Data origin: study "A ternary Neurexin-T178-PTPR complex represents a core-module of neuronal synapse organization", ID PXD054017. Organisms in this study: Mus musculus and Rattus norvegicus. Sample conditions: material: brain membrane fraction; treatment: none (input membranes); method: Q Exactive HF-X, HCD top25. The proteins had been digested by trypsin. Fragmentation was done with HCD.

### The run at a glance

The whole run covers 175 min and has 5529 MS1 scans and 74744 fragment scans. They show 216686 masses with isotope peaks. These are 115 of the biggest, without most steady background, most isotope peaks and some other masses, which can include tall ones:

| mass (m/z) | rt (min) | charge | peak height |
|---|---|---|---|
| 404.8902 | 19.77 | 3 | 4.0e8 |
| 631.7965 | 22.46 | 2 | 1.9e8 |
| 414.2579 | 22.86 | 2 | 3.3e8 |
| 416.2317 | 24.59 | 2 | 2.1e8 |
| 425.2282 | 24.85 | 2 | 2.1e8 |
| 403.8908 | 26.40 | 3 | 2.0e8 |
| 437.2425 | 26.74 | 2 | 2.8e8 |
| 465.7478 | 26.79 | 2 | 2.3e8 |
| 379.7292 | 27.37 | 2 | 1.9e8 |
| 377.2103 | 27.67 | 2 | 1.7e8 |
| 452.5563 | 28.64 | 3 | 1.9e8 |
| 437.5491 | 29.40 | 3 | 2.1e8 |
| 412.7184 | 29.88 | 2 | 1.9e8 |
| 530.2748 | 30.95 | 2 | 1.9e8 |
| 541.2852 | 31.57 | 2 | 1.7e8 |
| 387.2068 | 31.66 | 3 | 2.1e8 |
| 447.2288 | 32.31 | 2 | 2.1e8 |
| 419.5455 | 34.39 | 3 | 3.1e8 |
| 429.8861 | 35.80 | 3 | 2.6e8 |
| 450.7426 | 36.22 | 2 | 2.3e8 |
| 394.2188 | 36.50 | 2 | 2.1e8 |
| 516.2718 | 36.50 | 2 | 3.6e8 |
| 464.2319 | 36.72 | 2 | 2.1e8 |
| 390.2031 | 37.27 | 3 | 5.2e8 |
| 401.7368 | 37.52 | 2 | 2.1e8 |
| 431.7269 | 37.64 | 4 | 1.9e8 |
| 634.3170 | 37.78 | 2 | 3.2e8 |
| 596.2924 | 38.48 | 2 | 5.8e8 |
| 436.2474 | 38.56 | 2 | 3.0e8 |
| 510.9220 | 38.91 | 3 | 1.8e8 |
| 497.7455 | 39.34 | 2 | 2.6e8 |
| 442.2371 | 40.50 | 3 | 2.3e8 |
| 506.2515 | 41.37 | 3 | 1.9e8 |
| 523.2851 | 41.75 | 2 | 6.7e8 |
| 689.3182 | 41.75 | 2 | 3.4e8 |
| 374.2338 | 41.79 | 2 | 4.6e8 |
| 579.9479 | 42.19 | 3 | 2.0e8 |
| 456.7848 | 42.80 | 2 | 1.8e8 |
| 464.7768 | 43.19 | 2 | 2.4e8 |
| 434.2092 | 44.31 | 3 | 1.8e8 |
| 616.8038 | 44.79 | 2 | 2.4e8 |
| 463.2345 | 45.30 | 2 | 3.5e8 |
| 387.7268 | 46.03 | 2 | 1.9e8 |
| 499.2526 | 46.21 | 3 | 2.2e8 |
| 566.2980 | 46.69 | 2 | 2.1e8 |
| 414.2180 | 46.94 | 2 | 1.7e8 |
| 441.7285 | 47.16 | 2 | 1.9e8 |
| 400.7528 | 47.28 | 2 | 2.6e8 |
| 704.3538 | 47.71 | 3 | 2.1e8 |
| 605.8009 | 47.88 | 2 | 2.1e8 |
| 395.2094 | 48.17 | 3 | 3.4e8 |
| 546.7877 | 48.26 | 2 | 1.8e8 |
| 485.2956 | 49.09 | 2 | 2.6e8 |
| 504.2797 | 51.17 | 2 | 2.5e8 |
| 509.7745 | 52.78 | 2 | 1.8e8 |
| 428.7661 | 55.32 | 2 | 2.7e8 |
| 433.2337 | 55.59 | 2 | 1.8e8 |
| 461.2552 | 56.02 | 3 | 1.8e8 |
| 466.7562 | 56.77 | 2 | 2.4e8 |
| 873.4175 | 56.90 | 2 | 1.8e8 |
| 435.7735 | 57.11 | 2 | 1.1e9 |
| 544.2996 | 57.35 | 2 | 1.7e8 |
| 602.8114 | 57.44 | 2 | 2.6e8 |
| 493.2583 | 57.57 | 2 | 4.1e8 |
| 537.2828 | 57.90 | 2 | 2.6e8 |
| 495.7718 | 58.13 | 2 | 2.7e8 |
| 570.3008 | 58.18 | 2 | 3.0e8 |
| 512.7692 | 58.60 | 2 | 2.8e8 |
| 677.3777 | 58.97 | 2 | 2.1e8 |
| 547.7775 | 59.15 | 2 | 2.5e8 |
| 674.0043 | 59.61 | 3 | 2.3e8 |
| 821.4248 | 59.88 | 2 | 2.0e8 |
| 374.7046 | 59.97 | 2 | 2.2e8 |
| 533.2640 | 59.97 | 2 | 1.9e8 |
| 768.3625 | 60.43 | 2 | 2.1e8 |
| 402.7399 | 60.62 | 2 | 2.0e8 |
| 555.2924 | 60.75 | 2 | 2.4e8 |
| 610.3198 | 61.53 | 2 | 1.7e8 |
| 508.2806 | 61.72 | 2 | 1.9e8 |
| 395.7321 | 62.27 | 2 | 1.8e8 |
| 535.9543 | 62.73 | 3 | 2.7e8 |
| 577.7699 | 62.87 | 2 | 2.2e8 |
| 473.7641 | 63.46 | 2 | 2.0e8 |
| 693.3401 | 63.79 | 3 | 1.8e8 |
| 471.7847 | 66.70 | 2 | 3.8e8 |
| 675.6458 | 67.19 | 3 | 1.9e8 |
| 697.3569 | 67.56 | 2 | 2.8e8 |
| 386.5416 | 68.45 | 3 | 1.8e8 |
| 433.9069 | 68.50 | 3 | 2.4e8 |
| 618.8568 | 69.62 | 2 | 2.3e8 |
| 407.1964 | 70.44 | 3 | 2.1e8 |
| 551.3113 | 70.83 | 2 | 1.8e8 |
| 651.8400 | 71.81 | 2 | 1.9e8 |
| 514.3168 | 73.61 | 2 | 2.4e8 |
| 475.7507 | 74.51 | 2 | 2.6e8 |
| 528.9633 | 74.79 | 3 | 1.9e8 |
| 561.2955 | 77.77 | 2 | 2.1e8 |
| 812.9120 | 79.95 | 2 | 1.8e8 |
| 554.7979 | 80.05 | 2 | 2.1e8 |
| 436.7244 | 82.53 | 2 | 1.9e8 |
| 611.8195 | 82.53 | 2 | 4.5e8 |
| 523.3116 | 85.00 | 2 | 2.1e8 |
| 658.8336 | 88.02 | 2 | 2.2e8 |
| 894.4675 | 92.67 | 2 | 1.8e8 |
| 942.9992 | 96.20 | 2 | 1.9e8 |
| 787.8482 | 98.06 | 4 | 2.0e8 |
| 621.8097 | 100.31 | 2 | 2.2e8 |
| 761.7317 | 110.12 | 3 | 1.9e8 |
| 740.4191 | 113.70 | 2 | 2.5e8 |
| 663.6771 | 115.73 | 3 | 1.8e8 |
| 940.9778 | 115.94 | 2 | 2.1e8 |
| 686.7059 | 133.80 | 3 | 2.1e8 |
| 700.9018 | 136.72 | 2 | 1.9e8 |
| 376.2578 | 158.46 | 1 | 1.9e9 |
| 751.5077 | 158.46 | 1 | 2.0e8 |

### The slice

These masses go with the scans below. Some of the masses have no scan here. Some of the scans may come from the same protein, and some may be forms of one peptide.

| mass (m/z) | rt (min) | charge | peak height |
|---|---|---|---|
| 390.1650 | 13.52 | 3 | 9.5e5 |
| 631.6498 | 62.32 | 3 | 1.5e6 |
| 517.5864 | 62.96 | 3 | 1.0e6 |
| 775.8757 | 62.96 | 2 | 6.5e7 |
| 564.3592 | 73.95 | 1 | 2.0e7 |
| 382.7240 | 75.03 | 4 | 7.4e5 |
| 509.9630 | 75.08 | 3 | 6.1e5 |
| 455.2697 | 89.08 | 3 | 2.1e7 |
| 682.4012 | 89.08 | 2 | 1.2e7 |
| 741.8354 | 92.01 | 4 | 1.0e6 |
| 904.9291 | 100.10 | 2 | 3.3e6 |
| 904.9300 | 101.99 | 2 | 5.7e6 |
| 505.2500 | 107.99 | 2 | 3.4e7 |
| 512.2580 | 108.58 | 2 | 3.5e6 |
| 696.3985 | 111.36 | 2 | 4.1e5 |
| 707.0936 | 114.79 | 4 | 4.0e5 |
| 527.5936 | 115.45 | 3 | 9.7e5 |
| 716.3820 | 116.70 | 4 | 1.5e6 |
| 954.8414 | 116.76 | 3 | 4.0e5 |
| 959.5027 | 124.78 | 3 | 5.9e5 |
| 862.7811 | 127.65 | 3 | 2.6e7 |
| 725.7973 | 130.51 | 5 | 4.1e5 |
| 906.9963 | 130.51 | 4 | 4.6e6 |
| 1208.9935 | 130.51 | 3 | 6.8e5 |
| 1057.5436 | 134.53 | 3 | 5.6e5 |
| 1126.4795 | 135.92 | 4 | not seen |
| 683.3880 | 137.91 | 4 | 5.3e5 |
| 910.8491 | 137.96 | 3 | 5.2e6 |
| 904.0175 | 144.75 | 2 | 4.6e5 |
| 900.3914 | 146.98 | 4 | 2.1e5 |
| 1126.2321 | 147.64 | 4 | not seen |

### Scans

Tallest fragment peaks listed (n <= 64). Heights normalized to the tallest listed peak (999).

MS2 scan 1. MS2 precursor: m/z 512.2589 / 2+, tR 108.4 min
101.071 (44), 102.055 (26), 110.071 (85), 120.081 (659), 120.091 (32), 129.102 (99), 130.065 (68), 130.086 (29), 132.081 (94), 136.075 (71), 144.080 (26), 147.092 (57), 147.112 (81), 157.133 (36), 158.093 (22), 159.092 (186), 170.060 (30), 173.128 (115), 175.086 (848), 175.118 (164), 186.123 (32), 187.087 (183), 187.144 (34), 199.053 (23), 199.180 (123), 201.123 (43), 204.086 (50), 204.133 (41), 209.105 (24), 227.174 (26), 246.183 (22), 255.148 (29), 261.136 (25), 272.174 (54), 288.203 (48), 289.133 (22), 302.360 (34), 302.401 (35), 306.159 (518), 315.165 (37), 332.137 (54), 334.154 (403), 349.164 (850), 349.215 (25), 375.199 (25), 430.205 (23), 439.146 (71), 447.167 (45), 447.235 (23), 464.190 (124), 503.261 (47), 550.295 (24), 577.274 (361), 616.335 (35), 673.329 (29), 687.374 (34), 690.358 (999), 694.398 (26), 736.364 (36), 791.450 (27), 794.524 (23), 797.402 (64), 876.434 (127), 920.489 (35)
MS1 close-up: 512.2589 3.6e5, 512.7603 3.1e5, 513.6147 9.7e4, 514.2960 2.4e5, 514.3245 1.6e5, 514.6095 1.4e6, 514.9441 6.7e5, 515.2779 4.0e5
First choice: FWLIDC(pam)R
Match probability: 90%
From: Ankyrin-2 (Ank2, Q8C8R3)
Interpreted peaks: F immonium 120.08, y1-NH3 158.09, W immonium 159.09, y1 175.12, internal-LI-CO 199.18, internal-LI 227.17, a2 306.16, y2-NH3 332.14, b2 334.15, y2 349.16, y6-NH3(2+) 430.21, y3-NH3 447.17, b3 447.24, y3 464.19, y4 577.27, y5-NH3 673.33, y5 690.36, y6 876.43

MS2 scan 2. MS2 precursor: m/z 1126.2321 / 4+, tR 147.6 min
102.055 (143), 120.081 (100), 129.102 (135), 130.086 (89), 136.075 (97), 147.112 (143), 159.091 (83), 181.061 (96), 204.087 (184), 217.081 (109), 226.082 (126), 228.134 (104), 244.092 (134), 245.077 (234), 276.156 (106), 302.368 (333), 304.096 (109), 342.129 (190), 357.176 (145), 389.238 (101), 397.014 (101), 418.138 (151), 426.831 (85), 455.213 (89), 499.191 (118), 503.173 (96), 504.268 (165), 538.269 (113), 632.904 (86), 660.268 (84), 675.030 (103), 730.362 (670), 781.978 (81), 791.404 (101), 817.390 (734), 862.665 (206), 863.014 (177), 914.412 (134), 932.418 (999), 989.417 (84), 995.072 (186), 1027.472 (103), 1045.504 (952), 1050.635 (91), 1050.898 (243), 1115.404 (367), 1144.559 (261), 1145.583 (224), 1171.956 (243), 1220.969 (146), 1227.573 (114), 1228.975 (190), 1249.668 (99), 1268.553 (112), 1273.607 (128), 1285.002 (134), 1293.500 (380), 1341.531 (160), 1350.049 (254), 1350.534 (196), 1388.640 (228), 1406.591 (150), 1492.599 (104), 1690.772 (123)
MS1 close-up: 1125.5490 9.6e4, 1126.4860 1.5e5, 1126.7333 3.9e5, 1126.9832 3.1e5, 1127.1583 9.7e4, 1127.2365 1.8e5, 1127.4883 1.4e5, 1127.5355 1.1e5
First choice: SENGDSWKEHFC(cam)DYTEDELNEILNGMDEVLDSPEDLEK
Match probability: 99%
From: Ankyrin-2 (Ank2, Q8C8R3)
Interpreted peaks: E immonium 102.06, F immonium 120.08, y1-H2O 129.10, y1-NH3 130.09, Y immonium 136.08, y1 147.11, W immonium 159.09, b2 217.08, internal-EN-H2O 226.08, internal-LN 228.13, internal-EN 244.09, internal-ED 245.08, y2 276.16, internal-GMD 304.10, internal-PED 342.13, y6-NH3(2+) 357.18, y3 389.24, internal-NGMD 418.14, internal-PEDL 455.21, b5 503.17, y4 504.27, y6 730.36, y7 817.39, b21(3+) 862.67, b21(3+) M+1 863.01, y8-H2O 914.41, y8 932.42, b25(3+) 995.07, y9-H2O 1027.47, y9 1045.50, b17(2+) 1050.90, b18(2+) 1115.40, y10 1144.56, b19(2+) 1171.96, b20(2+) 1228.98, y11 1273.61, b21-NH3(2+) 1285.00, b21(2+) 1293.50, b22-NH3(2+) 1341.53, b22(2+) 1350.05, b22(2+) M+1 1350.53, y12 1388.64, b23(2+) 1406.59, y15 1690.77

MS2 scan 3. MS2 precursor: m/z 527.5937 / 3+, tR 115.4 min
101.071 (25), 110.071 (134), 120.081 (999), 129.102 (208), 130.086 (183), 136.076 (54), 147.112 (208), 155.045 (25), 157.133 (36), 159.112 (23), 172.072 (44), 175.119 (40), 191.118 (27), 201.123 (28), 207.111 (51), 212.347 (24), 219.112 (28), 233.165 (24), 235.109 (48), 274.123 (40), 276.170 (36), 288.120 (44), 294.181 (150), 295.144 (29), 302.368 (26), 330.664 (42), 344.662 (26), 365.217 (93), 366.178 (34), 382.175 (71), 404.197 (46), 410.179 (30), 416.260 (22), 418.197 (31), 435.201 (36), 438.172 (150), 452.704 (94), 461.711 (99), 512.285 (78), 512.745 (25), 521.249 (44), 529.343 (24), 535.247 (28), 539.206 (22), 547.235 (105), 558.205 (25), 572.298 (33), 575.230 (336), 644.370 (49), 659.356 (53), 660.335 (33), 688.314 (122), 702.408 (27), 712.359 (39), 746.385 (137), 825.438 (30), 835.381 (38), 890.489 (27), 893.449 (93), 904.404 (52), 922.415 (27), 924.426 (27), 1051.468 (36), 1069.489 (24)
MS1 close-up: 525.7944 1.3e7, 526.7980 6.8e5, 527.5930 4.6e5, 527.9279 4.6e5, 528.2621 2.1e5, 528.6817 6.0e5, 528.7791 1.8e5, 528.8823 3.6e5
First choice: (fo)-SGQHHIFSFFAFK
Match probability: 85%
From: Ankyrin-2 (Ank2, Q8C8R3)
Interpreted peaks: Q immonium 101.07, H immonium 110.07, F immonium 120.08, y1-H2O 129.10, y1-NH3 130.09, y1 147.11, b2-H2O 155.05, internal-FA-CO 191.12, internal-FS-CO 207.11, internal-FA 219.11, internal-FS 235.11, y2-H2O 276.17, b5(2+) 288.12, y2 294.18, internal-FF 295.14, b6(2+) 344.66, y3 365.22, internal-FFA 366.18, internal-FSF 382.18, a4 410.18, b7(2+) 418.20, b4 438.17, b8-H2O(2+) 452.70, b8(2+) 461.71, y4 512.29, b9(2+) 535.25, a5 547.24, b5-NH3 558.21, y9(2+) 572.30, b5 575.23, y5 659.36, b6 688.31, y6 746.39, b7 835.38, y7 893.45, b8-H2O 904.40, b8 922.42, b9-H2O 1051.47, b9 1069.49

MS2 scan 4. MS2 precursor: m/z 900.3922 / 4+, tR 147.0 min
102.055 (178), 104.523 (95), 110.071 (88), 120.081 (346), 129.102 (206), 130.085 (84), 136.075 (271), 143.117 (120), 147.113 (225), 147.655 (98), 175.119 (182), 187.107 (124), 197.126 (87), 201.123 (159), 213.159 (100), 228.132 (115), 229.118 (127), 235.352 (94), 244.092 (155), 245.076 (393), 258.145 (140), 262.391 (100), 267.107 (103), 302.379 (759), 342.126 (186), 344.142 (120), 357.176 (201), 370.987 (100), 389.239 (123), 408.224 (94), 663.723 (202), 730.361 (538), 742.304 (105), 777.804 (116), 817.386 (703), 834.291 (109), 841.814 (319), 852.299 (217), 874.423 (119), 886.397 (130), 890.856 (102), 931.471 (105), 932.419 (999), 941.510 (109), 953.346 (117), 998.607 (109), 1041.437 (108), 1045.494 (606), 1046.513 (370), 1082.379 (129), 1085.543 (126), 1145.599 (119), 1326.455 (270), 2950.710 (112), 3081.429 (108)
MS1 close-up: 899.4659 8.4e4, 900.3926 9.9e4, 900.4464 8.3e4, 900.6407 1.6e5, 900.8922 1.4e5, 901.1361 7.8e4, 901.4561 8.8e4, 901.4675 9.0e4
Relative to scan 2, this peptide measures about 903.36 Da lighter. The peaks in common include that scan's y1, y3, y6, y7, y8 and y9. Shifted by that mass, divided by the ion's charge: scan 2's b18(2+) to 663.72 (b10(2+) here), b21(2+) to 841.81 (b13(2+) here).
First choice: EHFC(cam)DYTEDELNEILNGMDEVLDSPEDLEK
Match probability: 90%
From: Ankyrin-2 (Ank2, Q8C8R3)
Interpreted peaks: a1 102.06, H immonium 110.07, F immonium 120.08, y1-H2O 129.10, y1-NH3 130.09, Y immonium 136.08, y1 147.11, internal-EV-CO 201.12, internal-VL 213.16, internal-LN 228.13, internal-EV 229.12, internal-NE 244.09, internal-ED 245.08, y2-H2O 258.15, b2 267.11, internal-PED 342.13, internal-DEV 344.14, y6-NH3(2+) 357.18, y3 389.24, b10(2+) 663.72, y6 730.36, y7 817.39, b6-H2O 834.29, b13(2+) 841.81, b6 852.30, y8 932.42, b7 953.35, y9 1045.49, y9 M+1 1046.51, b8 1082.38, b10 1326.46

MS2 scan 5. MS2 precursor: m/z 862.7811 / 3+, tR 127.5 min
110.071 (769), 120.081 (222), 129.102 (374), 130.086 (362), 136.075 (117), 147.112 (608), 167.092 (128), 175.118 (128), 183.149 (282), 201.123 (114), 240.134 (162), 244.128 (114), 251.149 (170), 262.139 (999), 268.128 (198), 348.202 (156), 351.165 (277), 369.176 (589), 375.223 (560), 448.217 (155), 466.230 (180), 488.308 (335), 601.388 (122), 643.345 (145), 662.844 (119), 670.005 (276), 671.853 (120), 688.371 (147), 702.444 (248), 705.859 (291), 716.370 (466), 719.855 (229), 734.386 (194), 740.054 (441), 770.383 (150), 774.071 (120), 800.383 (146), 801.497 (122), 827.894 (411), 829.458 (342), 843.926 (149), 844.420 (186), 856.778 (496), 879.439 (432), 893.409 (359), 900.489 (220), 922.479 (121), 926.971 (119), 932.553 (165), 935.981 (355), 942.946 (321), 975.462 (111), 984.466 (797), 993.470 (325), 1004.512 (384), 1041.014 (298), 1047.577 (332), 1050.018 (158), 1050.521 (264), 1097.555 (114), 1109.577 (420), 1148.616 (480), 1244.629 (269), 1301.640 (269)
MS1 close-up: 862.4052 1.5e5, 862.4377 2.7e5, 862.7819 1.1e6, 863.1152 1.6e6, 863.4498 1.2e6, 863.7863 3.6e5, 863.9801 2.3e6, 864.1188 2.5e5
First choice: Q(-nh3)GVTPLHLASQEGHTDMVTLLLDK
Match probability: 70%
From: Ankyrin-2 (Ank2, Q8C8R3), if the peptide is right
Interpreted peaks: H immonium 110.07, y1-H2O 129.10, y1-NH3 130.09, y1 147.11, internal-VT 201.12, a3 240.13, y2-H2O 244.13, internal-LH 251.15, y2 262.14, b3 268.13, internal-PLH 348.20, b4-H2O 351.17, b4 369.18, y3 375.22, b5-H2O 448.22, b5 466.23, y4 488.31, y5 601.39, y11(2+) 643.35, y12-H2O(2+) 662.84, y12(2+) 671.85, a7 688.37, y6 702.44, b7 716.37, b14(2+) 719.86, b15(2+) 770.38, y7 801.50, b16(2+) 827.89, b8 829.46, y15(2+) 843.93, y15(2+) M+1 844.42, precursor-H2O(3+) 856.78, y16(2+) 879.44, b17(2+) 893.41, b9 900.49, y17-H2O(2+) 926.97, y8 932.55, y17(2+) 935.98, b18(2+) 942.95, b19-H2O(2+) 984.47, b19(2+) 993.47, y18(2+) 1004.51, b20-H2O(2+) 1041.01, y9 1047.58, b20(2+) 1050.02, b20(2+) M+1 1050.52, b11-H2O 1097.56, y20(2+) 1109.58, y10 1148.62, b12 1244.63, b13 1301.64

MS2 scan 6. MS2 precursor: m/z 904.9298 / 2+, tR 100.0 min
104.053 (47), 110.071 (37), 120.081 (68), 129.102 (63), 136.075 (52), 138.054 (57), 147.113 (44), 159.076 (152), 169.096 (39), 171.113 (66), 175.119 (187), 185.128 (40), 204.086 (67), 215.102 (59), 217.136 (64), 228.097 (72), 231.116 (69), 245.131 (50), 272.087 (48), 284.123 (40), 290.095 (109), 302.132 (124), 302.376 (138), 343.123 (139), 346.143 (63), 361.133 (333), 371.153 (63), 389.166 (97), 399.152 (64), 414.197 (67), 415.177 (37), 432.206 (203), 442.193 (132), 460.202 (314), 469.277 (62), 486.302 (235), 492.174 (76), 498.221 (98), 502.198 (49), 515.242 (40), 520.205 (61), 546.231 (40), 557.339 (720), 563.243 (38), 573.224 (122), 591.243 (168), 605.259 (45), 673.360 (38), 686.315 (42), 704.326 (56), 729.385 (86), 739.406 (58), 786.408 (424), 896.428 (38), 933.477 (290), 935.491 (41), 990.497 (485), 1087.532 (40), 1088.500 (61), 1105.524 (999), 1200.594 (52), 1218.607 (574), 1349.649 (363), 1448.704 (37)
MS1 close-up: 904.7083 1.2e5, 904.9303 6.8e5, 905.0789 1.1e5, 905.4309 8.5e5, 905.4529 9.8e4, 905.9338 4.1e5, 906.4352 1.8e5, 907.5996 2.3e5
First choice: ASSDVMLN(deam)GFGGDAPTLR
Match probability: 40%
From: Ankyrin-2 (Ank2, Q8C8R3), if the peptide is right
Interpreted peaks: M immonium 104.05, F immonium 120.08, b2 159.08, internal-AP 169.10, y1 175.12, internal-DV 215.10, internal-ML-CO 217.14, b3-H2O 228.10, internal-VM 231.12, internal-ML 245.13, internal-SSD-H2O 272.09, internal-DAP 284.12, internal-SSD 290.10, internal-SDV 302.13, b4-H2O 343.12, internal-DVM 346.14, b4 361.13, internal-SSDV 389.17, a5 432.21, b5-H2O 442.19, b5 460.20, y4-NH3 469.28, y4 486.30, y5 557.34, a6 563.24, b6 591.24, b7-H2O 686.32, b7 704.33, y7 729.39, y8 786.41, y9 933.48, y10 990.50, y11-NH3 1088.50, y11 1105.52, y12-H2O 1200.59, y12 1218.61, y13 1349.65, y14 1448.70

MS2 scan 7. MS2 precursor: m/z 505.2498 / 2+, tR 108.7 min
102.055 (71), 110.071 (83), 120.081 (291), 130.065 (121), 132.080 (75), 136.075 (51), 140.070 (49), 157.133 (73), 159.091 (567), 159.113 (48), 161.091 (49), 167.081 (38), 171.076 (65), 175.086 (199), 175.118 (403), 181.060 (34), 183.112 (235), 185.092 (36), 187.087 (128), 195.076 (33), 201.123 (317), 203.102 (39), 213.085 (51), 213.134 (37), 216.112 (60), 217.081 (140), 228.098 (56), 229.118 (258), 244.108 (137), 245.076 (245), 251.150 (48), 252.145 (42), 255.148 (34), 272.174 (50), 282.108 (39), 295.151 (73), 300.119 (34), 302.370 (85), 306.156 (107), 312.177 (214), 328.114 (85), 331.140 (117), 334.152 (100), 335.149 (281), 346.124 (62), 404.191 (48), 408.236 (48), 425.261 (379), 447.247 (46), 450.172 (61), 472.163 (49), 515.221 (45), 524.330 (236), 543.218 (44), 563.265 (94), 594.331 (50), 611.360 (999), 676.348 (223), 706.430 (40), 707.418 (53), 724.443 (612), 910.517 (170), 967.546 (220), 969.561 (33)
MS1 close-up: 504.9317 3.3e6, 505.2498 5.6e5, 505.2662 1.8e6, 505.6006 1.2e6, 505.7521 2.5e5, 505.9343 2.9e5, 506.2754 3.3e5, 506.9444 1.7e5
Against scan 1, this peptide measures about 14.02 Da lighter. Recurring here: that scan's b2 and y1. Shifted by that mass: scan 1's y2 to 335.15, y3 to 450.17, y4 to 563.27, y5 to 676.35.
First choice: FWLIDC(cam)R
Match probability: 99%
From: Ankyrin-2 (Ank2, Q8C8R3)
Interpreted peaks: F immonium 120.08, W immonium 159.09, y1 175.12, a2 306.16, b2 334.15, y2 335.15, b3 447.25, y3 450.17, y4 563.27, y5 676.35
Likely also present: LDETSGWLSVLHR, 3+, precursor 504.93. Ions: b2 229.12, y2 312.18, y3 425.26, y4 524.33, y5 611.36, y6 724.44, y7 910.52, y8 967.55

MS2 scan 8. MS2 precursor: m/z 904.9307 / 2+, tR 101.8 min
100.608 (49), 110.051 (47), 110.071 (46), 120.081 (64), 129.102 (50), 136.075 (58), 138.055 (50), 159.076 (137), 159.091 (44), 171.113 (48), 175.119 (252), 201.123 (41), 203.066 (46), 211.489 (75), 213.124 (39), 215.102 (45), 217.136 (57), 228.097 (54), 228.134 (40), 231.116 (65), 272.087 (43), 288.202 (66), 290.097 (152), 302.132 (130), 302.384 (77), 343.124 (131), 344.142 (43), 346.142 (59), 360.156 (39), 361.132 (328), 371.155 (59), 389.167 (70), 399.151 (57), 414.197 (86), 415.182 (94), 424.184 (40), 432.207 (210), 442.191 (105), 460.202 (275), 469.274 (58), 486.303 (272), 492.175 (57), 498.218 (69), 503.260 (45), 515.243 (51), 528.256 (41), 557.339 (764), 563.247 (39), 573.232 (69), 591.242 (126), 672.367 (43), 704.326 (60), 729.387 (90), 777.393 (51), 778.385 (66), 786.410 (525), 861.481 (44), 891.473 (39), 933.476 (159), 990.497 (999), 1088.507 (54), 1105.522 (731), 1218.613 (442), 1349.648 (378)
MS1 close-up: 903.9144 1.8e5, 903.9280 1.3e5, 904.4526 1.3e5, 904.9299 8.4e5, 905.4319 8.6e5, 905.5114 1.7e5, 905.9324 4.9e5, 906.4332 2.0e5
First choice: ASSDVMLN(deam)GFGGDAPTLR
Match probability: 40%
From: Ankyrin-2 (Ank2, Q8C8R3), if the peptide is right
Interpreted peaks: F immonium 120.08, b2 159.08, y1 175.12, internal-SD 203.07, internal-DV 215.10, b3-H2O 228.10, internal-VM 231.12, internal-SSD-H2O 272.09, y2 288.20, internal-SSD 290.10, internal-SDV 302.13, b4-H2O 343.12, internal-DVM 346.14, internal-MLN(deam) 360.16, b4 361.13, internal-SSDV 389.17, a5 432.21, b5-H2O 442.19, b5 460.20, y4-NH3 469.27, y4 486.30, y5 557.34, a6 563.25, b6-H2O 573.23, b6 591.24, y6 672.37, b7 704.33, y7 729.39, y8 786.41, y9 933.48, y10 990.50, y11-NH3 1088.51, y11 1105.52, y12 1218.61, y13 1349.65

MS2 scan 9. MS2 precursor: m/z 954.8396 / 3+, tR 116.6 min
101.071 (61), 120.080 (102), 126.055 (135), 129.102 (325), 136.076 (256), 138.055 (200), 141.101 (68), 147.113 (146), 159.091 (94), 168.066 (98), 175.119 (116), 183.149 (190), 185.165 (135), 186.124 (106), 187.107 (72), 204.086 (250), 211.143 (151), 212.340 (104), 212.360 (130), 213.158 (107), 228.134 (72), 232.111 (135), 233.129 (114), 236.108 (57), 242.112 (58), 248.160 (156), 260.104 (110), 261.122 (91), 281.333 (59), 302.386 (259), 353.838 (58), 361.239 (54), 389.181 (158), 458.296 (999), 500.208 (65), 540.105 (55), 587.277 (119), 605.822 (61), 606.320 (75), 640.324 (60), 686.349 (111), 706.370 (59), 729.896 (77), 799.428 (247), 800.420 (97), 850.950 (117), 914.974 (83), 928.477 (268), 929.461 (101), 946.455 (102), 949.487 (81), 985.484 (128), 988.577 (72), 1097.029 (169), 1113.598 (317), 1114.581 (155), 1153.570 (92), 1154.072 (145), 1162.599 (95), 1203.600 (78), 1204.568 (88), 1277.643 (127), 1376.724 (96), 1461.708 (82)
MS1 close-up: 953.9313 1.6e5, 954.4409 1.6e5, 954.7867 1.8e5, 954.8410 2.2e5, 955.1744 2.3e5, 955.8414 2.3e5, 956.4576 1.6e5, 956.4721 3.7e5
First choice: SRDVEVLEGKPIYVDC(pam)FGNLVPLTK
Match probability: 90%
From: Ankyrin-2 (Ank2, Q8C8R3)
Interpreted peaks: F immonium 120.08, y1-H2O 129.10, Y immonium 136.08, y1 147.11, internal-PI-CO 183.15, internal-VL-CO 185.17, internal-GK 186.12, internal-PI 211.14, internal-VL 213.16, internal-NL 228.13, y2 248.16, y3 361.24, y4 458.30, b5 587.28, b11(2+) 605.82, b11(2+) M+1 606.32, b6 686.35, b7 799.43, b7 M+1 800.42, b15(2+) 850.95, b8 928.48, b16-NH3(2+) 929.46, b9 985.48, y9 988.58, b19(2+) 1097.03, b10 1113.60, b20(2+) 1153.57, b20(2+) M+1 1154.07, y10 1162.60, y11 1277.64, y12 1376.72

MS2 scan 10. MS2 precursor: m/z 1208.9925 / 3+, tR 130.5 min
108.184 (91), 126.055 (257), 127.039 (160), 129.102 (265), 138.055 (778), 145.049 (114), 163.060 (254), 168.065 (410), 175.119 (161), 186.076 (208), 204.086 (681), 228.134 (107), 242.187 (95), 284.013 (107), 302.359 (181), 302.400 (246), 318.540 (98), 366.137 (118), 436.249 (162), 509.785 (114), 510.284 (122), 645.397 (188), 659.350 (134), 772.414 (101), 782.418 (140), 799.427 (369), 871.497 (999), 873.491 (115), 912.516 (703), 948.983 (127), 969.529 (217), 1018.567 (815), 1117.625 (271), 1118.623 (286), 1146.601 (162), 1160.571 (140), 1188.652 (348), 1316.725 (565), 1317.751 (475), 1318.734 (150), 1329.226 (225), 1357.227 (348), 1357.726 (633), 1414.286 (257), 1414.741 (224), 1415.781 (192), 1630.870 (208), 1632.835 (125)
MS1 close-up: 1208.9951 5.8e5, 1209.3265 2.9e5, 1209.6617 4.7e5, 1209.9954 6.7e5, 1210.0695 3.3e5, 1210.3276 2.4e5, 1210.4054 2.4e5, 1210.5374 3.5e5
First choice: IKQDSNLIGPEGGVLSSTVVSQVQAVFPEGALTKR
Match probability: 90%
From: Ankyrin-2 (Ank2, Q8C8R3)
Interpreted peaks: y1 175.12, internal-NL 228.13, b2 242.19, y8(2+) 436.25, y9(2+) 509.79, y9(2+) M+1 510.28, y6 645.40, y14(2+) 772.41, b7-NH3 782.42, b7 799.43, y8 871.50, b8 912.52, b9 969.53, y9 1018.57, y10 1117.63, y10 M+1 1118.62, b23-NH3(2+) 1146.60, y11 1188.65, y12 1316.73, y27(2+) 1357.23, y27(2+) M+1 1357.73, y13 1415.78, y15 1630.87

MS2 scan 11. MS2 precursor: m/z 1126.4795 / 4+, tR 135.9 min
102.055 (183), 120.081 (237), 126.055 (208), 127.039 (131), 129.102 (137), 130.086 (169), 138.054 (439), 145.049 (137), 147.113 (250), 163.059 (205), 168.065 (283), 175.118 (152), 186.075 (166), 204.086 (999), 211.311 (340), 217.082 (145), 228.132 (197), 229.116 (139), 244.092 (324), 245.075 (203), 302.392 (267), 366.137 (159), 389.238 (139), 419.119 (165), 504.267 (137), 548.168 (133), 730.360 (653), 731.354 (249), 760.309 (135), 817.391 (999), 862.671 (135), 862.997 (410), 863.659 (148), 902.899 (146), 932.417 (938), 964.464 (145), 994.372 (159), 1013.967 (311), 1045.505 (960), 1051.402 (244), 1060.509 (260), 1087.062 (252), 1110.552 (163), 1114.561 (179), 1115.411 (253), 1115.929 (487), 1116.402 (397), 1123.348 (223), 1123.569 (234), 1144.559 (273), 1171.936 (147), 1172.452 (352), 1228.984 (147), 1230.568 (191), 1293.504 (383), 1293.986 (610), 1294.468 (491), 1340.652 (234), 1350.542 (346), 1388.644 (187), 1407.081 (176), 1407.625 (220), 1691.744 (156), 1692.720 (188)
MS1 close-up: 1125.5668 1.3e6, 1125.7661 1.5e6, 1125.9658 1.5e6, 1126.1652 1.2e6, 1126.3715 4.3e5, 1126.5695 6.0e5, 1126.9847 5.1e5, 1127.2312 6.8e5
Compared with scan 2, the neutral mass is about 0.99 Da heavier. The peaks in common include that scan's y3, y4, y6, y7, y8, y9, y10 and y12. Moved by the same mass, divided by the ion's charge: that scan's b17(2+) to 1051.40, b19(2+) to 1172.45, b21(2+) to 1293.99, b21(3+) to 863.00, b22(2+) to 1350.54.
First choice: SEN(deam)GDSWKEHFC(cam)DYTEDELNEILNGMDEVLDSPEDLEK
Match probability: 50%
Other candidates: SENGDSWKEHFC(cam)DYTEDELNEILN(deam)GMDEVLDSPEDLEK, 20%
From: Ankyrin-2 (Ank2, Q8C8R3), if the peptide is right
Interpreted peaks, assuming the first: E immonium 102.06, F immonium 120.08, y1-H2O 129.10, y1-NH3 130.09, y1 147.11, b2 217.08, internal-LN 228.13, internal-EV 229.12, internal-NE 244.09, internal-EN(deam) 245.08, y3 389.24, y4 504.27, y6 730.36, y6 M+1 731.35, y7 817.39, b21(3+) 863.00, y8 932.42, y9 1045.51, b17(2+) 1051.40, b18(2+) 1115.93, y10 1144.56, b19(2+) 1172.45, b21(2+) 1293.99, b21(2+) M+1 1294.47, b22(2+) 1350.54, y12 1388.64, b23(2+) 1407.08

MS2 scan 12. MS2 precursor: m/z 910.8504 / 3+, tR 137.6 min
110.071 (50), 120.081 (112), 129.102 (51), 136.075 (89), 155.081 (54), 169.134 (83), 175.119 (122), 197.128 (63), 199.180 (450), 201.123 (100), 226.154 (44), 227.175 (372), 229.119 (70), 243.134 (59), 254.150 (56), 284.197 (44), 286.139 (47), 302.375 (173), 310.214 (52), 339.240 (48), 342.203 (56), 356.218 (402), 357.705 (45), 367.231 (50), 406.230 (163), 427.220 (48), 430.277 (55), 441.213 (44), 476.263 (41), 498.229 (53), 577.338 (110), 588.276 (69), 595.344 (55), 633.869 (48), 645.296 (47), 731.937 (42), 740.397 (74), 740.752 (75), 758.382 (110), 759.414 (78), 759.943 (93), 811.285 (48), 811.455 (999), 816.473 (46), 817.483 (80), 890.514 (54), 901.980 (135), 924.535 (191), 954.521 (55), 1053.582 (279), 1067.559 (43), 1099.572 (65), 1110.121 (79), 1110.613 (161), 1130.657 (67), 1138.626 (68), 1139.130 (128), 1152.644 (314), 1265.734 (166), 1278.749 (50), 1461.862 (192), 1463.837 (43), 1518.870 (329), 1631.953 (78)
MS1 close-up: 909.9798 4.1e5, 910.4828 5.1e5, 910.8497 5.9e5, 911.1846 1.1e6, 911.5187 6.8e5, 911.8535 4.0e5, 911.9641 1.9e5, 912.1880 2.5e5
First choice: LIEVGPSGAQFLGPVIVEIPHFAALR
Match probability: 99%
From: Ankyrin-2 (Ank2, Q8C8R3)
Interpreted peaks: H immonium 110.07, F immonium 120.08, internal-GP 155.08, internal-PV-CO 169.13, y1 175.12, internal-PV 197.13, a2 199.18, internal-EV-CO 201.12, b2 227.18, internal-EV 229.12, internal-IE 243.13, internal-VGP 254.15, internal-EVG 286.14, internal-PVI 310.21, internal-IEV 342.20, b3 356.22, y6(2+) 357.71, internal-LGPV 367.23, y7(2+) 406.23, y4 430.28, internal-PSGAQ 441.21, y5 577.34, internal-PSGAQF 588.28, y14(2+) 759.94, y7 811.46, y15(2+) 816.47, y8 924.54, y9 1053.58, b11 1099.57, y21(2+) 1110.12, y21(2+) M+1 1110.61, y22(2+) 1138.63, y22(2+) M+1 1139.13, y10 1152.64, y11 1265.73, y13 1461.86, y14 1518.87, y15 1631.95

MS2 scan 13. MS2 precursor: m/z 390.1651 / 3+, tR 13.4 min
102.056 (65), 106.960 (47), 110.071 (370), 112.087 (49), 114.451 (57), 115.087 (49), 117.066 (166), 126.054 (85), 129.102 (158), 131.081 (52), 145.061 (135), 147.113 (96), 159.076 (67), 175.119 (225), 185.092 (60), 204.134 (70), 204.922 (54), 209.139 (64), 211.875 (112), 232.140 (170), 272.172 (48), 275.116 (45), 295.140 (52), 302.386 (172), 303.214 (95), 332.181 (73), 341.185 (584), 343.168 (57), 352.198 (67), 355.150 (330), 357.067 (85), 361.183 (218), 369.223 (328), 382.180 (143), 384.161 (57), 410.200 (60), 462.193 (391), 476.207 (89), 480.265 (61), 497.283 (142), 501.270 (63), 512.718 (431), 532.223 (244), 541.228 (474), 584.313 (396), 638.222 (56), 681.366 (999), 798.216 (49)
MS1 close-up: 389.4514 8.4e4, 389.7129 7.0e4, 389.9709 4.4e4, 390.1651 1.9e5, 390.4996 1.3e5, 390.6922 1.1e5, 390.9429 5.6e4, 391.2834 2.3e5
First choice: SGTC(cam)MRDEGR
Match probability: 95%
From: Ankyrin-2 (Ank2, Q8C8R3)
Interpreted peaks: E immonium 102.06, R-NH3 immonium 112.09, a2 117.07, b2 145.06, y1 175.12, y2 232.14, y3-H2O 343.17, y3 361.18, y6(2+) 382.18, precursor-H2O(3+) 384.16, y7(2+) 462.19, y4 476.21, y8(2+) 512.72, y9-H2O(2+) 532.22, y9(2+) 541.23

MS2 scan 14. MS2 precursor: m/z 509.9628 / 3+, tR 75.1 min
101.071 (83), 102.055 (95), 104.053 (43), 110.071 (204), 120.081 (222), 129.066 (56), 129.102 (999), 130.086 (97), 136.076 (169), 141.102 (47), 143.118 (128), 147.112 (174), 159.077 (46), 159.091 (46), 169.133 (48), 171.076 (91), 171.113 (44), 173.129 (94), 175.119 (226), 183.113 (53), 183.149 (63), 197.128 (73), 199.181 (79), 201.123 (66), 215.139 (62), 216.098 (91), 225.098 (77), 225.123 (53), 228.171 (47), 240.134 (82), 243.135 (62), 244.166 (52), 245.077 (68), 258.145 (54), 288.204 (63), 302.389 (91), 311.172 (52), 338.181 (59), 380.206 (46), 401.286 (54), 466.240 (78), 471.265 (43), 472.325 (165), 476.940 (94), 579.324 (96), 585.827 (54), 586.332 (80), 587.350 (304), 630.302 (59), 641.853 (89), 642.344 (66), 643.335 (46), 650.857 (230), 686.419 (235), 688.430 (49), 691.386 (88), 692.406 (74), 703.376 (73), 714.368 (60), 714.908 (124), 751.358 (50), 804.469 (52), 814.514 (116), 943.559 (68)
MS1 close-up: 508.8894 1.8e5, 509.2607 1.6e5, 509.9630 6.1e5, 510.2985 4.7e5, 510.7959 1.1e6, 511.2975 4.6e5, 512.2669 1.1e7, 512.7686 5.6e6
First choice: VKEDLEKVN(deam)AILR
Match probability: 99%
From: Ankyrin-2 (Ank2, Q8C8R3)
Interpreted peaks: E immonium 102.06, y1 175.12, b2 228.17, y2 288.20, y3 401.29, b8(2+) 471.27, y4 472.33, y12(3+) 476.94, y10(2+) 586.33, y5 587.35, y11-H2O(2+) 641.85, y11-NH3(2+) 642.34, y11(2+) 650.86, y6 686.42, b6 714.37, y12(2+) 714.91, y7 814.51, y8 943.56

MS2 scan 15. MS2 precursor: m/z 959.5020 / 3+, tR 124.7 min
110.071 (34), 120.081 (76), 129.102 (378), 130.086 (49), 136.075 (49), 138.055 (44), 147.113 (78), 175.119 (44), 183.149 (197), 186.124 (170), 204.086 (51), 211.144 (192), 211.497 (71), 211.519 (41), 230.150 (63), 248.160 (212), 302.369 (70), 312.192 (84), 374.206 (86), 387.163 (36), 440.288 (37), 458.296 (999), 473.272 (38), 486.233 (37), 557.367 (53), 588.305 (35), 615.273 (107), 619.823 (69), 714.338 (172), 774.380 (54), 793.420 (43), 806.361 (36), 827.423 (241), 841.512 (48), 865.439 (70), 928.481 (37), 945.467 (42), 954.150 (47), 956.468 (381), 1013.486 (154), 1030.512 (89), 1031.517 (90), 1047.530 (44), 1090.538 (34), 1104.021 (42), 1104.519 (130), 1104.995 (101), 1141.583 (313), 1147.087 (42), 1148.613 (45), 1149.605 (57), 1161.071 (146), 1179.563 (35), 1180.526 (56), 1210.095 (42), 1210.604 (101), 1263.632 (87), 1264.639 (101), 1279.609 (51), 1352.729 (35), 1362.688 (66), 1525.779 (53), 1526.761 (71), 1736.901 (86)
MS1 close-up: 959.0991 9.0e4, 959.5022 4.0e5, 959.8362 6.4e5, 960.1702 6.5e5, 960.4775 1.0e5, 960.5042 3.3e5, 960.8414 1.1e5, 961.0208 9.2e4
Against scan 9, this peptide measures about 13.99 Da heavier. Recurring here: that scan's y1, y2 and y4. Moved by the same mass, divided by the ion's charge: that scan's b19(2+) to 1104.02.
First choice: (fo)-SRDVEVLEGKPIYVDC(cam)FGNLVPLTK
Match probability: 55%
Other candidates: S(fo)RDVEVLEGKPIYVDC(cam)FGNLVPLTK, 30%
From: Ankyrin-2 (Ank2, Q8C8R3)
Interpreted peaks, assuming the first: F immonium 120.08, y1-H2O 129.10, y1-NH3 130.09, Y immonium 136.08, y1 147.11, internal-PI-CO 183.15, internal-GK 186.12, internal-PI 211.14, y2-H2O 230.15, y2 248.16, internal-PLT 312.19, internal-PIY 374.21, b3 387.16, y4-H2O 440.29, y4 458.30, internal-PIYV 473.27, b4 486.23, y5 557.37, internal-PIYVD 588.31, b5 615.27, b11(2+) 619.82, b6 714.34, b7 827.42, y8 841.51, a8 928.48, b8 956.47, b9 1013.49, b19(2+) 1104.02, b10 1141.58, y10 1148.61, y10 M+1 1149.61, b21(2+) 1210.10, b21(2+) M+1 1210.60, y11 1263.63, y11 M+1 1264.64, y12 1362.69, y13 1525.78, y13 M+1 1526.76

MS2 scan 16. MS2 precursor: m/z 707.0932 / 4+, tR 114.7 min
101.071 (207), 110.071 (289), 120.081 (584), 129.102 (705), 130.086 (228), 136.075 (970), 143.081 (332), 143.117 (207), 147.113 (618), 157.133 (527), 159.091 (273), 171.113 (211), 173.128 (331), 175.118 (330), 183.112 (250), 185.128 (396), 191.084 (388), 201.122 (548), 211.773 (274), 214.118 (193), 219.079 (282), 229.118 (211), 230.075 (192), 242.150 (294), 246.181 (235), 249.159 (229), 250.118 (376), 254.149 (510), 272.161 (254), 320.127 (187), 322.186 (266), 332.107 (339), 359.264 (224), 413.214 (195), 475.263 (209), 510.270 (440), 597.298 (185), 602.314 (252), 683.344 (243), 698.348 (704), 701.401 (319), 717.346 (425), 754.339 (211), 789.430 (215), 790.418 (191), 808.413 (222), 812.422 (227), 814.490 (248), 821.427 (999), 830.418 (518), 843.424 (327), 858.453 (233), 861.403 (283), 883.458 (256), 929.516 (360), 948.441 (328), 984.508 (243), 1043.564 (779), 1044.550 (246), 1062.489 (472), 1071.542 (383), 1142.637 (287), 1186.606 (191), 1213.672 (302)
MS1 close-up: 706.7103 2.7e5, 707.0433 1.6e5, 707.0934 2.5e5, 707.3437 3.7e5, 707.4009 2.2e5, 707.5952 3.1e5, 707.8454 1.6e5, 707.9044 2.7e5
First choice: VEKDSTGLVNYLTDDLNSYTSPHEK
Match probability: 99%
From: Ankyrin-2 (Ank2, Q8C8R3)
Interpreted peaks: H immonium 110.07, y1-H2O 129.10, y1-NH3 130.09, Y immonium 136.08, y1 147.11, a2 201.12, b2 229.12, internal-TGL-H2O 254.15, internal-TGL 272.16, internal-TDD 332.11, y3 413.21, y4 510.27, y5 597.30, y6 698.35, b7 717.35, b8-H2O 812.42, b8 830.42, y7 861.40, b9 929.52, y8 948.44, b10 1043.56, b10 M+1 1044.55, y9 1062.49

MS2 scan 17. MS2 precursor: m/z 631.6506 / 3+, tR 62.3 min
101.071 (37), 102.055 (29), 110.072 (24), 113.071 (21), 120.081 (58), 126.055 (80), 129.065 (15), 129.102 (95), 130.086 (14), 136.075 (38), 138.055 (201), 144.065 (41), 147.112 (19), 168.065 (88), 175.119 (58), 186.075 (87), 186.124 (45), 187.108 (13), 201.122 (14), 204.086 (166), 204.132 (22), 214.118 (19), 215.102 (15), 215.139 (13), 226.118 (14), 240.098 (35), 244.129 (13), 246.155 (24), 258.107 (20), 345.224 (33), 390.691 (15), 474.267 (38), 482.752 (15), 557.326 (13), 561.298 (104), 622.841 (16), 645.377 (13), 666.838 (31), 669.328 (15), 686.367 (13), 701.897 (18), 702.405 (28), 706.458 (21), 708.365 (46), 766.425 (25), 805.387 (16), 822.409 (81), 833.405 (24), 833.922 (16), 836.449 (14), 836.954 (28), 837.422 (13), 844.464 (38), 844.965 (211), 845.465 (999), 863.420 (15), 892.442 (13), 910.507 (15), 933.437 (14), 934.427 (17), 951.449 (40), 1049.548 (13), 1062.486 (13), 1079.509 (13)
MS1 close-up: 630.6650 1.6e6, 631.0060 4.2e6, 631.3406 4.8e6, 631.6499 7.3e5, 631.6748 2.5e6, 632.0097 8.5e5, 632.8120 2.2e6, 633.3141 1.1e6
First choice: VDKTLEQQENFSEVAR
Match probability: 99%
From: Ankyrin-2 (Ank2, Q8C8R3)
Interpreted peaks: Q immonium 101.07, E immonium 102.06, F immonium 120.08, y1 175.12, a2 187.11, b2 215.10, y2 246.16, y3 345.22, y4 474.27, b5 557.33, y5 561.30, b6 686.37, y6 708.37, y7-NH3 805.39, y7 822.41, y8-H2O 933.44, y8-NH3 934.43, y8 951.45, y9-NH3 1062.49, y9 1079.51

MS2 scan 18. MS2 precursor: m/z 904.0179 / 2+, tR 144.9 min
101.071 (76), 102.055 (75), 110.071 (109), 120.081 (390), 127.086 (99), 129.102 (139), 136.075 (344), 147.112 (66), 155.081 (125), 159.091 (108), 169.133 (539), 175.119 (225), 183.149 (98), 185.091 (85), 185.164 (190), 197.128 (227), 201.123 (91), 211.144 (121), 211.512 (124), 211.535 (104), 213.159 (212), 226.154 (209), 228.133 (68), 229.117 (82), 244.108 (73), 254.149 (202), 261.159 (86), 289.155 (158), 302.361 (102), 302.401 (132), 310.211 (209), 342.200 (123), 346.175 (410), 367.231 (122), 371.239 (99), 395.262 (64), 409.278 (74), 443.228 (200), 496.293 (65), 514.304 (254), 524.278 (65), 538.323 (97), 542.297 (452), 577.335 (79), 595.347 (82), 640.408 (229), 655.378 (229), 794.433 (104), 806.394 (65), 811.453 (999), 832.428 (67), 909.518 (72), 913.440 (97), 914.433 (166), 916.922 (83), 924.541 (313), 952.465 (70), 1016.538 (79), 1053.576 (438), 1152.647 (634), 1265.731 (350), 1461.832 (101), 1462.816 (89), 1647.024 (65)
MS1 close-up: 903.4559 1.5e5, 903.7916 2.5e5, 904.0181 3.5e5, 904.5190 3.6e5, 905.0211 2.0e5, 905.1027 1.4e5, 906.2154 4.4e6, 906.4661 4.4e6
Relative to scan 12, the neutral mass is about 923.51 Da lighter. Recurring here: that scan's y1, y5, y7, y8, y9, y10, y11 and y13.
First choice: (fo)-FLGPVIVEIPHFAALR
Match probability: 85%
From: Ankyrin-2 (Ank2, Q8C8R3)
Interpreted peaks: E immonium 102.06, H immonium 110.07, F immonium 120.08, internal-GP-CO 127.09, internal-GP 155.08, internal-PV-CO 169.13, y1 175.12, internal-IP-CO 183.15, internal-VI-CO 185.16, internal-PV 197.13, internal-VE-CO 201.12, internal-IP 211.14, internal-VI 213.16, internal-VE 229.12, internal-GPV 254.15, a2 261.16, b2 289.16, internal-PVI 310.21, internal-IVE 342.20, b3 346.18, internal-LGPV 367.23, internal-PVIV 409.28, b4 443.23, a5 514.30, b5-H2O 524.28, internal-PVIVE 538.32, b5 542.30, y5 577.34, b6 655.38, y7-NH3 794.43, y7 811.45, y8 924.54, y9 1053.58, y10 1152.65, y11 1265.73, y13 1461.83, y13 M+1 1462.82

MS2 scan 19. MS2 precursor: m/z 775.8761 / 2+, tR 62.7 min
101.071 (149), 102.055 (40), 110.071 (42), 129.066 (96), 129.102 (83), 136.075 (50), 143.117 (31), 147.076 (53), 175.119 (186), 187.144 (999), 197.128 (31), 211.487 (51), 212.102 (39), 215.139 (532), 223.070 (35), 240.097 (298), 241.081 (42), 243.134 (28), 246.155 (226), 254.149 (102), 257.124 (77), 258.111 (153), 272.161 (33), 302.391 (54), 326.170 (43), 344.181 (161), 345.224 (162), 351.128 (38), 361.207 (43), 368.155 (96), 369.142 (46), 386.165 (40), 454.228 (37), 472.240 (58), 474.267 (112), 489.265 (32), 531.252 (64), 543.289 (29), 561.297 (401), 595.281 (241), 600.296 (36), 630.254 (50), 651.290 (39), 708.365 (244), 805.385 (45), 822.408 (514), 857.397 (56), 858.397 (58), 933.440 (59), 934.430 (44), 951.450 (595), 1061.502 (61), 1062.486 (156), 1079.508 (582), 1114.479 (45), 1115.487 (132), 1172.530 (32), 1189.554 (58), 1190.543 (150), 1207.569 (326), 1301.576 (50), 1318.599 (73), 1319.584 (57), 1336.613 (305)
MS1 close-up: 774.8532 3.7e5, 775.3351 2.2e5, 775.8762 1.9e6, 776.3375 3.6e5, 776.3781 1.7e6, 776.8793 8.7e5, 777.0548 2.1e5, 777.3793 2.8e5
Against scan 17, the neutral mass is about 342.19 Da lighter. The peaks in common include scan 17's y2, y3, y4, y5, y6, y7, y8 and y9. Shifted by that mass: that scan's b5 to 215.14 (b2 here), b6 to 344.18 (b3 here).
First choice: TLEQQENFSEVAR
Match probability: 99%
From: Ankyrin-2 (Ank2, Q8C8R3)
Interpreted peaks: Q immonium 101.07, E immonium 102.06, y1 175.12, a2 187.14, b2-H2O 197.13, b2 215.14, internal-EQ-H2O 240.10, internal-LE 243.13, y2 246.16, internal-QQ 257.12, internal-EQ 258.11, b3-H2O 326.17, b3 344.18, y3 345.22, internal-EQQ-H2O 368.16, internal-EQQ 386.17, b4-H2O 454.23, b4 472.24, y4 474.27, y9-H2O(2+) 531.25, y5-H2O 543.29, y5 561.30, y10-H2O(2+) 595.28, b5 600.30, y6 708.37, y7-NH3 805.39, y7 822.41, y8-H2O 933.44, y8-NH3 934.43, y8 951.45, y9-H2O 1061.50, y9-NH3 1062.49, y9 1079.51, y10-H2O 1189.55, y10-NH3 1190.54, y10 1207.57, y11-H2O 1318.60, y11-NH3 1319.58, y11 1336.61

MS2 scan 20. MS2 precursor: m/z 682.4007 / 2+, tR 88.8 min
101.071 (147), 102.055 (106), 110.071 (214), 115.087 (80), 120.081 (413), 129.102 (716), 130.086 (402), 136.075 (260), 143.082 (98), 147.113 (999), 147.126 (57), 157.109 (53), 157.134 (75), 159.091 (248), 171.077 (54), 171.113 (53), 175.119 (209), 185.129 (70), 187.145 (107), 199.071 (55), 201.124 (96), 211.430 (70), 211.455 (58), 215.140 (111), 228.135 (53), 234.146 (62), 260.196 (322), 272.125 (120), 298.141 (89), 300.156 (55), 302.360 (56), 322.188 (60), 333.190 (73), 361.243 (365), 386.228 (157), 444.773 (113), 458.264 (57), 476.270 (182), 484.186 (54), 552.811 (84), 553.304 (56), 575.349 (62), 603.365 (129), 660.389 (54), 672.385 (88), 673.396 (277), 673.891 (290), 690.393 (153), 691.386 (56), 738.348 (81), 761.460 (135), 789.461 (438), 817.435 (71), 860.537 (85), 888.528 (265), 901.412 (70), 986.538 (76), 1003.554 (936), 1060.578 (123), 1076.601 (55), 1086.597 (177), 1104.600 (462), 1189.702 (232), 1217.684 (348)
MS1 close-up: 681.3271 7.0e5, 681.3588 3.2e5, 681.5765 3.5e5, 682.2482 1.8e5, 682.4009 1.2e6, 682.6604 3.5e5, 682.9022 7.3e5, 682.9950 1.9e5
First choice: RLGYISVVDTLK
Match probability: 99%
From: Ankyrin-2 (Ank2, Q8C8R3) (or a close relative)
Interpreted peaks: y1-H2O 129.10, y1-NH3 130.09, Y immonium 136.08, y1 147.11, internal-LG 171.11, internal-TL-CO 187.15, internal-IS 201.12, internal-TL 215.14, y2 260.20, y3 361.24, b7-H2O(2+) 386.23, b8(2+) 444.77, y4-H2O 458.26, y4 476.27, b10(2+) 552.81, b10(2+) M+1 553.30, b5 603.37, b6-H2O 672.39, precursor-H2O(2+) 673.40, precursor-NH3(2+) 673.89, b6 690.39, b6 M+1 691.39, a7 761.46, b7 789.46, a8 860.54, b8 888.53, b9-NH3 986.54, b9 1003.55, y10-H2O 1076.60, b10-H2O 1086.60, b10 1104.60, a11 1189.70, b11 1217.68

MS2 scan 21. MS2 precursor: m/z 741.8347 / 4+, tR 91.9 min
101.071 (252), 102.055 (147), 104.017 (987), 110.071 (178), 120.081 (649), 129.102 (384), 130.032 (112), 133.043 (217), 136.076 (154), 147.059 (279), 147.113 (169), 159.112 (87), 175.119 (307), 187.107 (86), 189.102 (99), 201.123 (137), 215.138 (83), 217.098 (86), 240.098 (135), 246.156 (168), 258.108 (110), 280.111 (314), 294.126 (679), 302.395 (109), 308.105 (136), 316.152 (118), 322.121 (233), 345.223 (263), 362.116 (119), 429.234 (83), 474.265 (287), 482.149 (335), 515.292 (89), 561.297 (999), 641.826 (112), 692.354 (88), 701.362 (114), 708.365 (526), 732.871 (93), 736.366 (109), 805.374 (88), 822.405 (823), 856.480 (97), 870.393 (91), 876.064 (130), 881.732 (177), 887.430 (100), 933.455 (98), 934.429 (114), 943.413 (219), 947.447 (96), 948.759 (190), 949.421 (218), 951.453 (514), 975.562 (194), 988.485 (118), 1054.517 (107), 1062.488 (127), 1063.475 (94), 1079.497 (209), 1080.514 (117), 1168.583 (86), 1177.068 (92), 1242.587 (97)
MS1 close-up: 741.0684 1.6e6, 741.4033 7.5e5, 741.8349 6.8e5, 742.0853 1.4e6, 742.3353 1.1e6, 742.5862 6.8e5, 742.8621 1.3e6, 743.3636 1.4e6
First choice: C(pam)FC(cam)MTDDKVDKTLEQQENFSEVAR
Match probability: 40%
From: Ankyrin-2 (Ank2, Q8C8R3), if the peptide is right
Interpreted peaks: Q immonium 101.07, E immonium 102.06, F immonium 120.08, C(cam) immonium 133.04, a1 147.06, y1 175.12, internal-TL 215.14, internal-EQ-H2O 240.10, y2 246.16, internal-EQ 258.11, internal-FC(cam)-CO 280.11, a2 294.13, internal-FC(cam) 308.11, internal-SEV 316.15, b2 322.12, y3 345.22, y4 474.27, b3 482.15, y5 561.30, y6 708.37, y7-NH3 805.37, y7 822.41, y22(3+) 881.73, y8-H2O 933.46, y8-NH3 934.43, b15(2+) 943.41, y8 951.45, y9-NH3 1062.49, y9-NH3 M+1 1063.48, y9 1079.50, y9 M+1 1080.51

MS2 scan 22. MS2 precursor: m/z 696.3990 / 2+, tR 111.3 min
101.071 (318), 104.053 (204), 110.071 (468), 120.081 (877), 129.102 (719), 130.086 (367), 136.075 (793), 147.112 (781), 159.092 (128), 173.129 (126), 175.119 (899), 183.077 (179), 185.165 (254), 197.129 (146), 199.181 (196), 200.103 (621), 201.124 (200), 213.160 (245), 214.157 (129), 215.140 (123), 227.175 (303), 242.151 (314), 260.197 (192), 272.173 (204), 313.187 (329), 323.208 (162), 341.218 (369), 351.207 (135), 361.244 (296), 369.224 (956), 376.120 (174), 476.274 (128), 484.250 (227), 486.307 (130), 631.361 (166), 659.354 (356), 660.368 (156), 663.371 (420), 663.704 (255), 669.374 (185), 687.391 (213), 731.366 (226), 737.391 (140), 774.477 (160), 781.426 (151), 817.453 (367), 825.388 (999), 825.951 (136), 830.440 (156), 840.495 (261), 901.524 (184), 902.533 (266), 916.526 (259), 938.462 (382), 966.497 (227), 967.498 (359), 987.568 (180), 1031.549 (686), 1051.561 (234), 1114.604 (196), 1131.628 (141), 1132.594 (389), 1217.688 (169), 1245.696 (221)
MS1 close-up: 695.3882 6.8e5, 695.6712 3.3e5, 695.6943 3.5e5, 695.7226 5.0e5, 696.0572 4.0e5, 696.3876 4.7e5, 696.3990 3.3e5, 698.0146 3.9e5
First choice: (fo)-RLGYISVVDTLK
Match probability: 30%
Other candidates: RLGYIS(fo)VVDTLK, 15%
From: Ankyrin-2 (Ank2, Q8C8R3) (or a close relative), if the peptide is right
Interpreted peaks, assuming the first: y1-H2O 129.10, y1-NH3 130.09, Y immonium 136.08, y1 147.11, y2 260.20, y3 361.24, y4 476.27, b5 631.36, precursor-H2O(2+) 687.39, b7 817.45, b8 916.53, b9 1031.55, b10-H2O 1114.60, b10 1132.59, a11 1217.69, b11 1245.70

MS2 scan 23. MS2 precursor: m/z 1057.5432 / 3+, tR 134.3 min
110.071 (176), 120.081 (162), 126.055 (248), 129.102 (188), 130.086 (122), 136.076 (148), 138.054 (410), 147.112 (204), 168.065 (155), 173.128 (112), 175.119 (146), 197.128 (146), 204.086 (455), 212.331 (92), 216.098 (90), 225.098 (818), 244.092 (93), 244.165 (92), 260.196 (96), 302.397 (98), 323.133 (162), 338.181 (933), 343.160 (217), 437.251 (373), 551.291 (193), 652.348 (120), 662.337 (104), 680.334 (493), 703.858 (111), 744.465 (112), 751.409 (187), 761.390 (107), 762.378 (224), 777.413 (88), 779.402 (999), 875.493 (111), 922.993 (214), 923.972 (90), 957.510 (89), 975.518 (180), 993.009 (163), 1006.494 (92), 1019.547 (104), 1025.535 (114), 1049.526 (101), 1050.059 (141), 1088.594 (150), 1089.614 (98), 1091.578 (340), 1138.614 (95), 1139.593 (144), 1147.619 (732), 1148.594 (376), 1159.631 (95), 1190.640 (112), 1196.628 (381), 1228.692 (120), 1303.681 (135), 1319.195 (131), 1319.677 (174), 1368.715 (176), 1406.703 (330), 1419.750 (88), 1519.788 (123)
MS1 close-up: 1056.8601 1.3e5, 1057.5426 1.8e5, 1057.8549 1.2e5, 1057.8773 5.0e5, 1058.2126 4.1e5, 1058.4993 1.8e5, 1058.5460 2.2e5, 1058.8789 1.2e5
First choice: SHLVNEVPVLAS(ph)PDLLSEVSEMKQDLIK
Match probability: 98%
From: Ankyrin-2 (Ank2, Q8C8R3)
Interpreted peaks: H immonium 110.07, y1-H2O 129.10, y1-NH3 130.09, y1 147.11, internal-VP 197.13, internal-NE-CO 216.10, b2 225.10, internal-NE 244.09, y2 260.20, b3 338.18, internal-VNE 343.16, b4 437.25, b5 551.29, a6 652.35, b6-H2O 662.34, b6 680.33, y12(2+) 703.86, y6 744.47, y13-H2O(2+) 751.41, b7-H2O 761.39, b7-NH3 762.38, b15-H3PO4(2+) 777.41, b7 779.40, y7 875.49, y16(2+) 922.99, b9-H2O 957.51, b9 975.52, y18-H3PO4(2+) 993.01, y17(2+) 1006.49, y19-H3PO4(2+) 1049.53, b10 1088.59, b10 M+1 1089.61, y9 1091.58, y21-H3PO4(2+) 1147.62, b11 1159.63, y10 1190.64, y21(2+) 1196.63, b12-H3PO4 1228.69, y11 1319.68, y12 1406.70, y13 1519.79

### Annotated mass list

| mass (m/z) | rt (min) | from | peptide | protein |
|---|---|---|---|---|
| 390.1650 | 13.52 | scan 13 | SGTC(cam)MRDEGR | Ank2 |
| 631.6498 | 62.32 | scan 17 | VDKTLEQQENFSEVAR | Ank2 |
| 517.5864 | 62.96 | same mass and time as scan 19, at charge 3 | TLEQQENFSEVAR | Ank2 |
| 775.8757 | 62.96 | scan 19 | TLEQQENFSEVAR | Ank2 |
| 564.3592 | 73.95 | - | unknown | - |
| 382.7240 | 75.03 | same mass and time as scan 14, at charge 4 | VKEDLEKVN(deam)AILR | Ank2 |
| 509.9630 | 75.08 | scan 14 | VKEDLEKVN(deam)AILR | Ank2 |
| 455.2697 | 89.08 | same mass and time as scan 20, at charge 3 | RLGYISVVDTLK | Ank2 (or a close relative) |
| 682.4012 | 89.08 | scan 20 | RLGYISVVDTLK | Ank2 (or a close relative) |
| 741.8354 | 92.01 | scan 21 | C(pam)FC(cam)MTDDKVDKTLEQQENFSEVAR (only a guess) | Ank2, if the peptide is right |
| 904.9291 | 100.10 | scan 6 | ASSDVMLN(deam)GFGGDAPTLR (only a guess) | Ank2, if the peptide is right |
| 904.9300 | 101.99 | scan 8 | ASSDVMLN(deam)GFGGDAPTLR (only a guess) | Ank2, if the peptide is right |
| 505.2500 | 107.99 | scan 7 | FWLIDC(cam)R | Ank2 |
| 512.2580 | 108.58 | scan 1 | FWLIDC(pam)R | Ank2 |
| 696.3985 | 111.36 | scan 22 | (fo)-RLGYISVVDTLK (only a guess) | Ank2 (or a close relative), if the peptide is right |
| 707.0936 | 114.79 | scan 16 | VEKDSTGLVNYLTDDLNSYTSPHEK | Ank2 |
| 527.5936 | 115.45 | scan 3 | (fo)-SGQHHIFSFFAFK | Ank2 |
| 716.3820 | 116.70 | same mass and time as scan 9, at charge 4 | SRDVEVLEGKPIYVDC(pam)FGNLVPLTK | Ank2 |
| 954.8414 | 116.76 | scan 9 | SRDVEVLEGKPIYVDC(pam)FGNLVPLTK | Ank2 |
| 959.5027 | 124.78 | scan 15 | (fo)-SRDVEVLEGKPIYVDC(cam)FGNLVPLTK (site uncertain) | Ank2 |
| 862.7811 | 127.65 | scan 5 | Q(-nh3)GVTPLHLASQEGHTDMVTLLLDK (uncertain) | Ank2, if the peptide is right |
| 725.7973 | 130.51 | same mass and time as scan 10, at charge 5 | IKQDSNLIGPEGGVLSSTVVSQVQAVFPEGALTKR | Ank2 |
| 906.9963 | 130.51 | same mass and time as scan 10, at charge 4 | IKQDSNLIGPEGGVLSSTVVSQVQAVFPEGALTKR | Ank2 |
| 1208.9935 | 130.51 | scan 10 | IKQDSNLIGPEGGVLSSTVVSQVQAVFPEGALTKR | Ank2 |
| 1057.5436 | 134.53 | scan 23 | SHLVNEVPVLAS(ph)PDLLSEVSEMKQDLIK | Ank2 |
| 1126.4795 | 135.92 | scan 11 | SEN(deam)GDSWKEHFC(cam)DYTEDELNEILNGMDEVLDSPEDLEK (uncertain) | Ank2, if the peptide is right |
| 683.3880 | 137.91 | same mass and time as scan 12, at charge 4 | LIEVGPSGAQFLGPVIVEIPHFAALR | Ank2 |
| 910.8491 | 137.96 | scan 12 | LIEVGPSGAQFLGPVIVEIPHFAALR | Ank2 |
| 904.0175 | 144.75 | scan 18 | (fo)-FLGPVIVEIPHFAALR | Ank2 |
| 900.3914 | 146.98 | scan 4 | EHFC(cam)DYTEDELNEILNGMDEVLDSPEDLEK | Ank2 |
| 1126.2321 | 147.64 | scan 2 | SENGDSWKEHFC(cam)DYTEDELNEILNGMDEVLDSPEDLEK | Ank2 |

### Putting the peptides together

- Scans 1, 2, 3, 4, 7, 9, 10, 12, 13, 14, 15, 16, 17, 18, 19, 20 and 23: 15 peptides of Ankyrin-2 (Ank2, Q8C8R3). These scans cover residues 803-814, 1030-1055, 1066-1103, 1124-1158, 1266-1272, 1321-1374, 1456-1483, 1522-1544 and 1595-1619 of its 3898 residues. 1 of the peptides could also come from a close relative. Scans 5, 6, 8, 11, 21 and 22 may belong here too.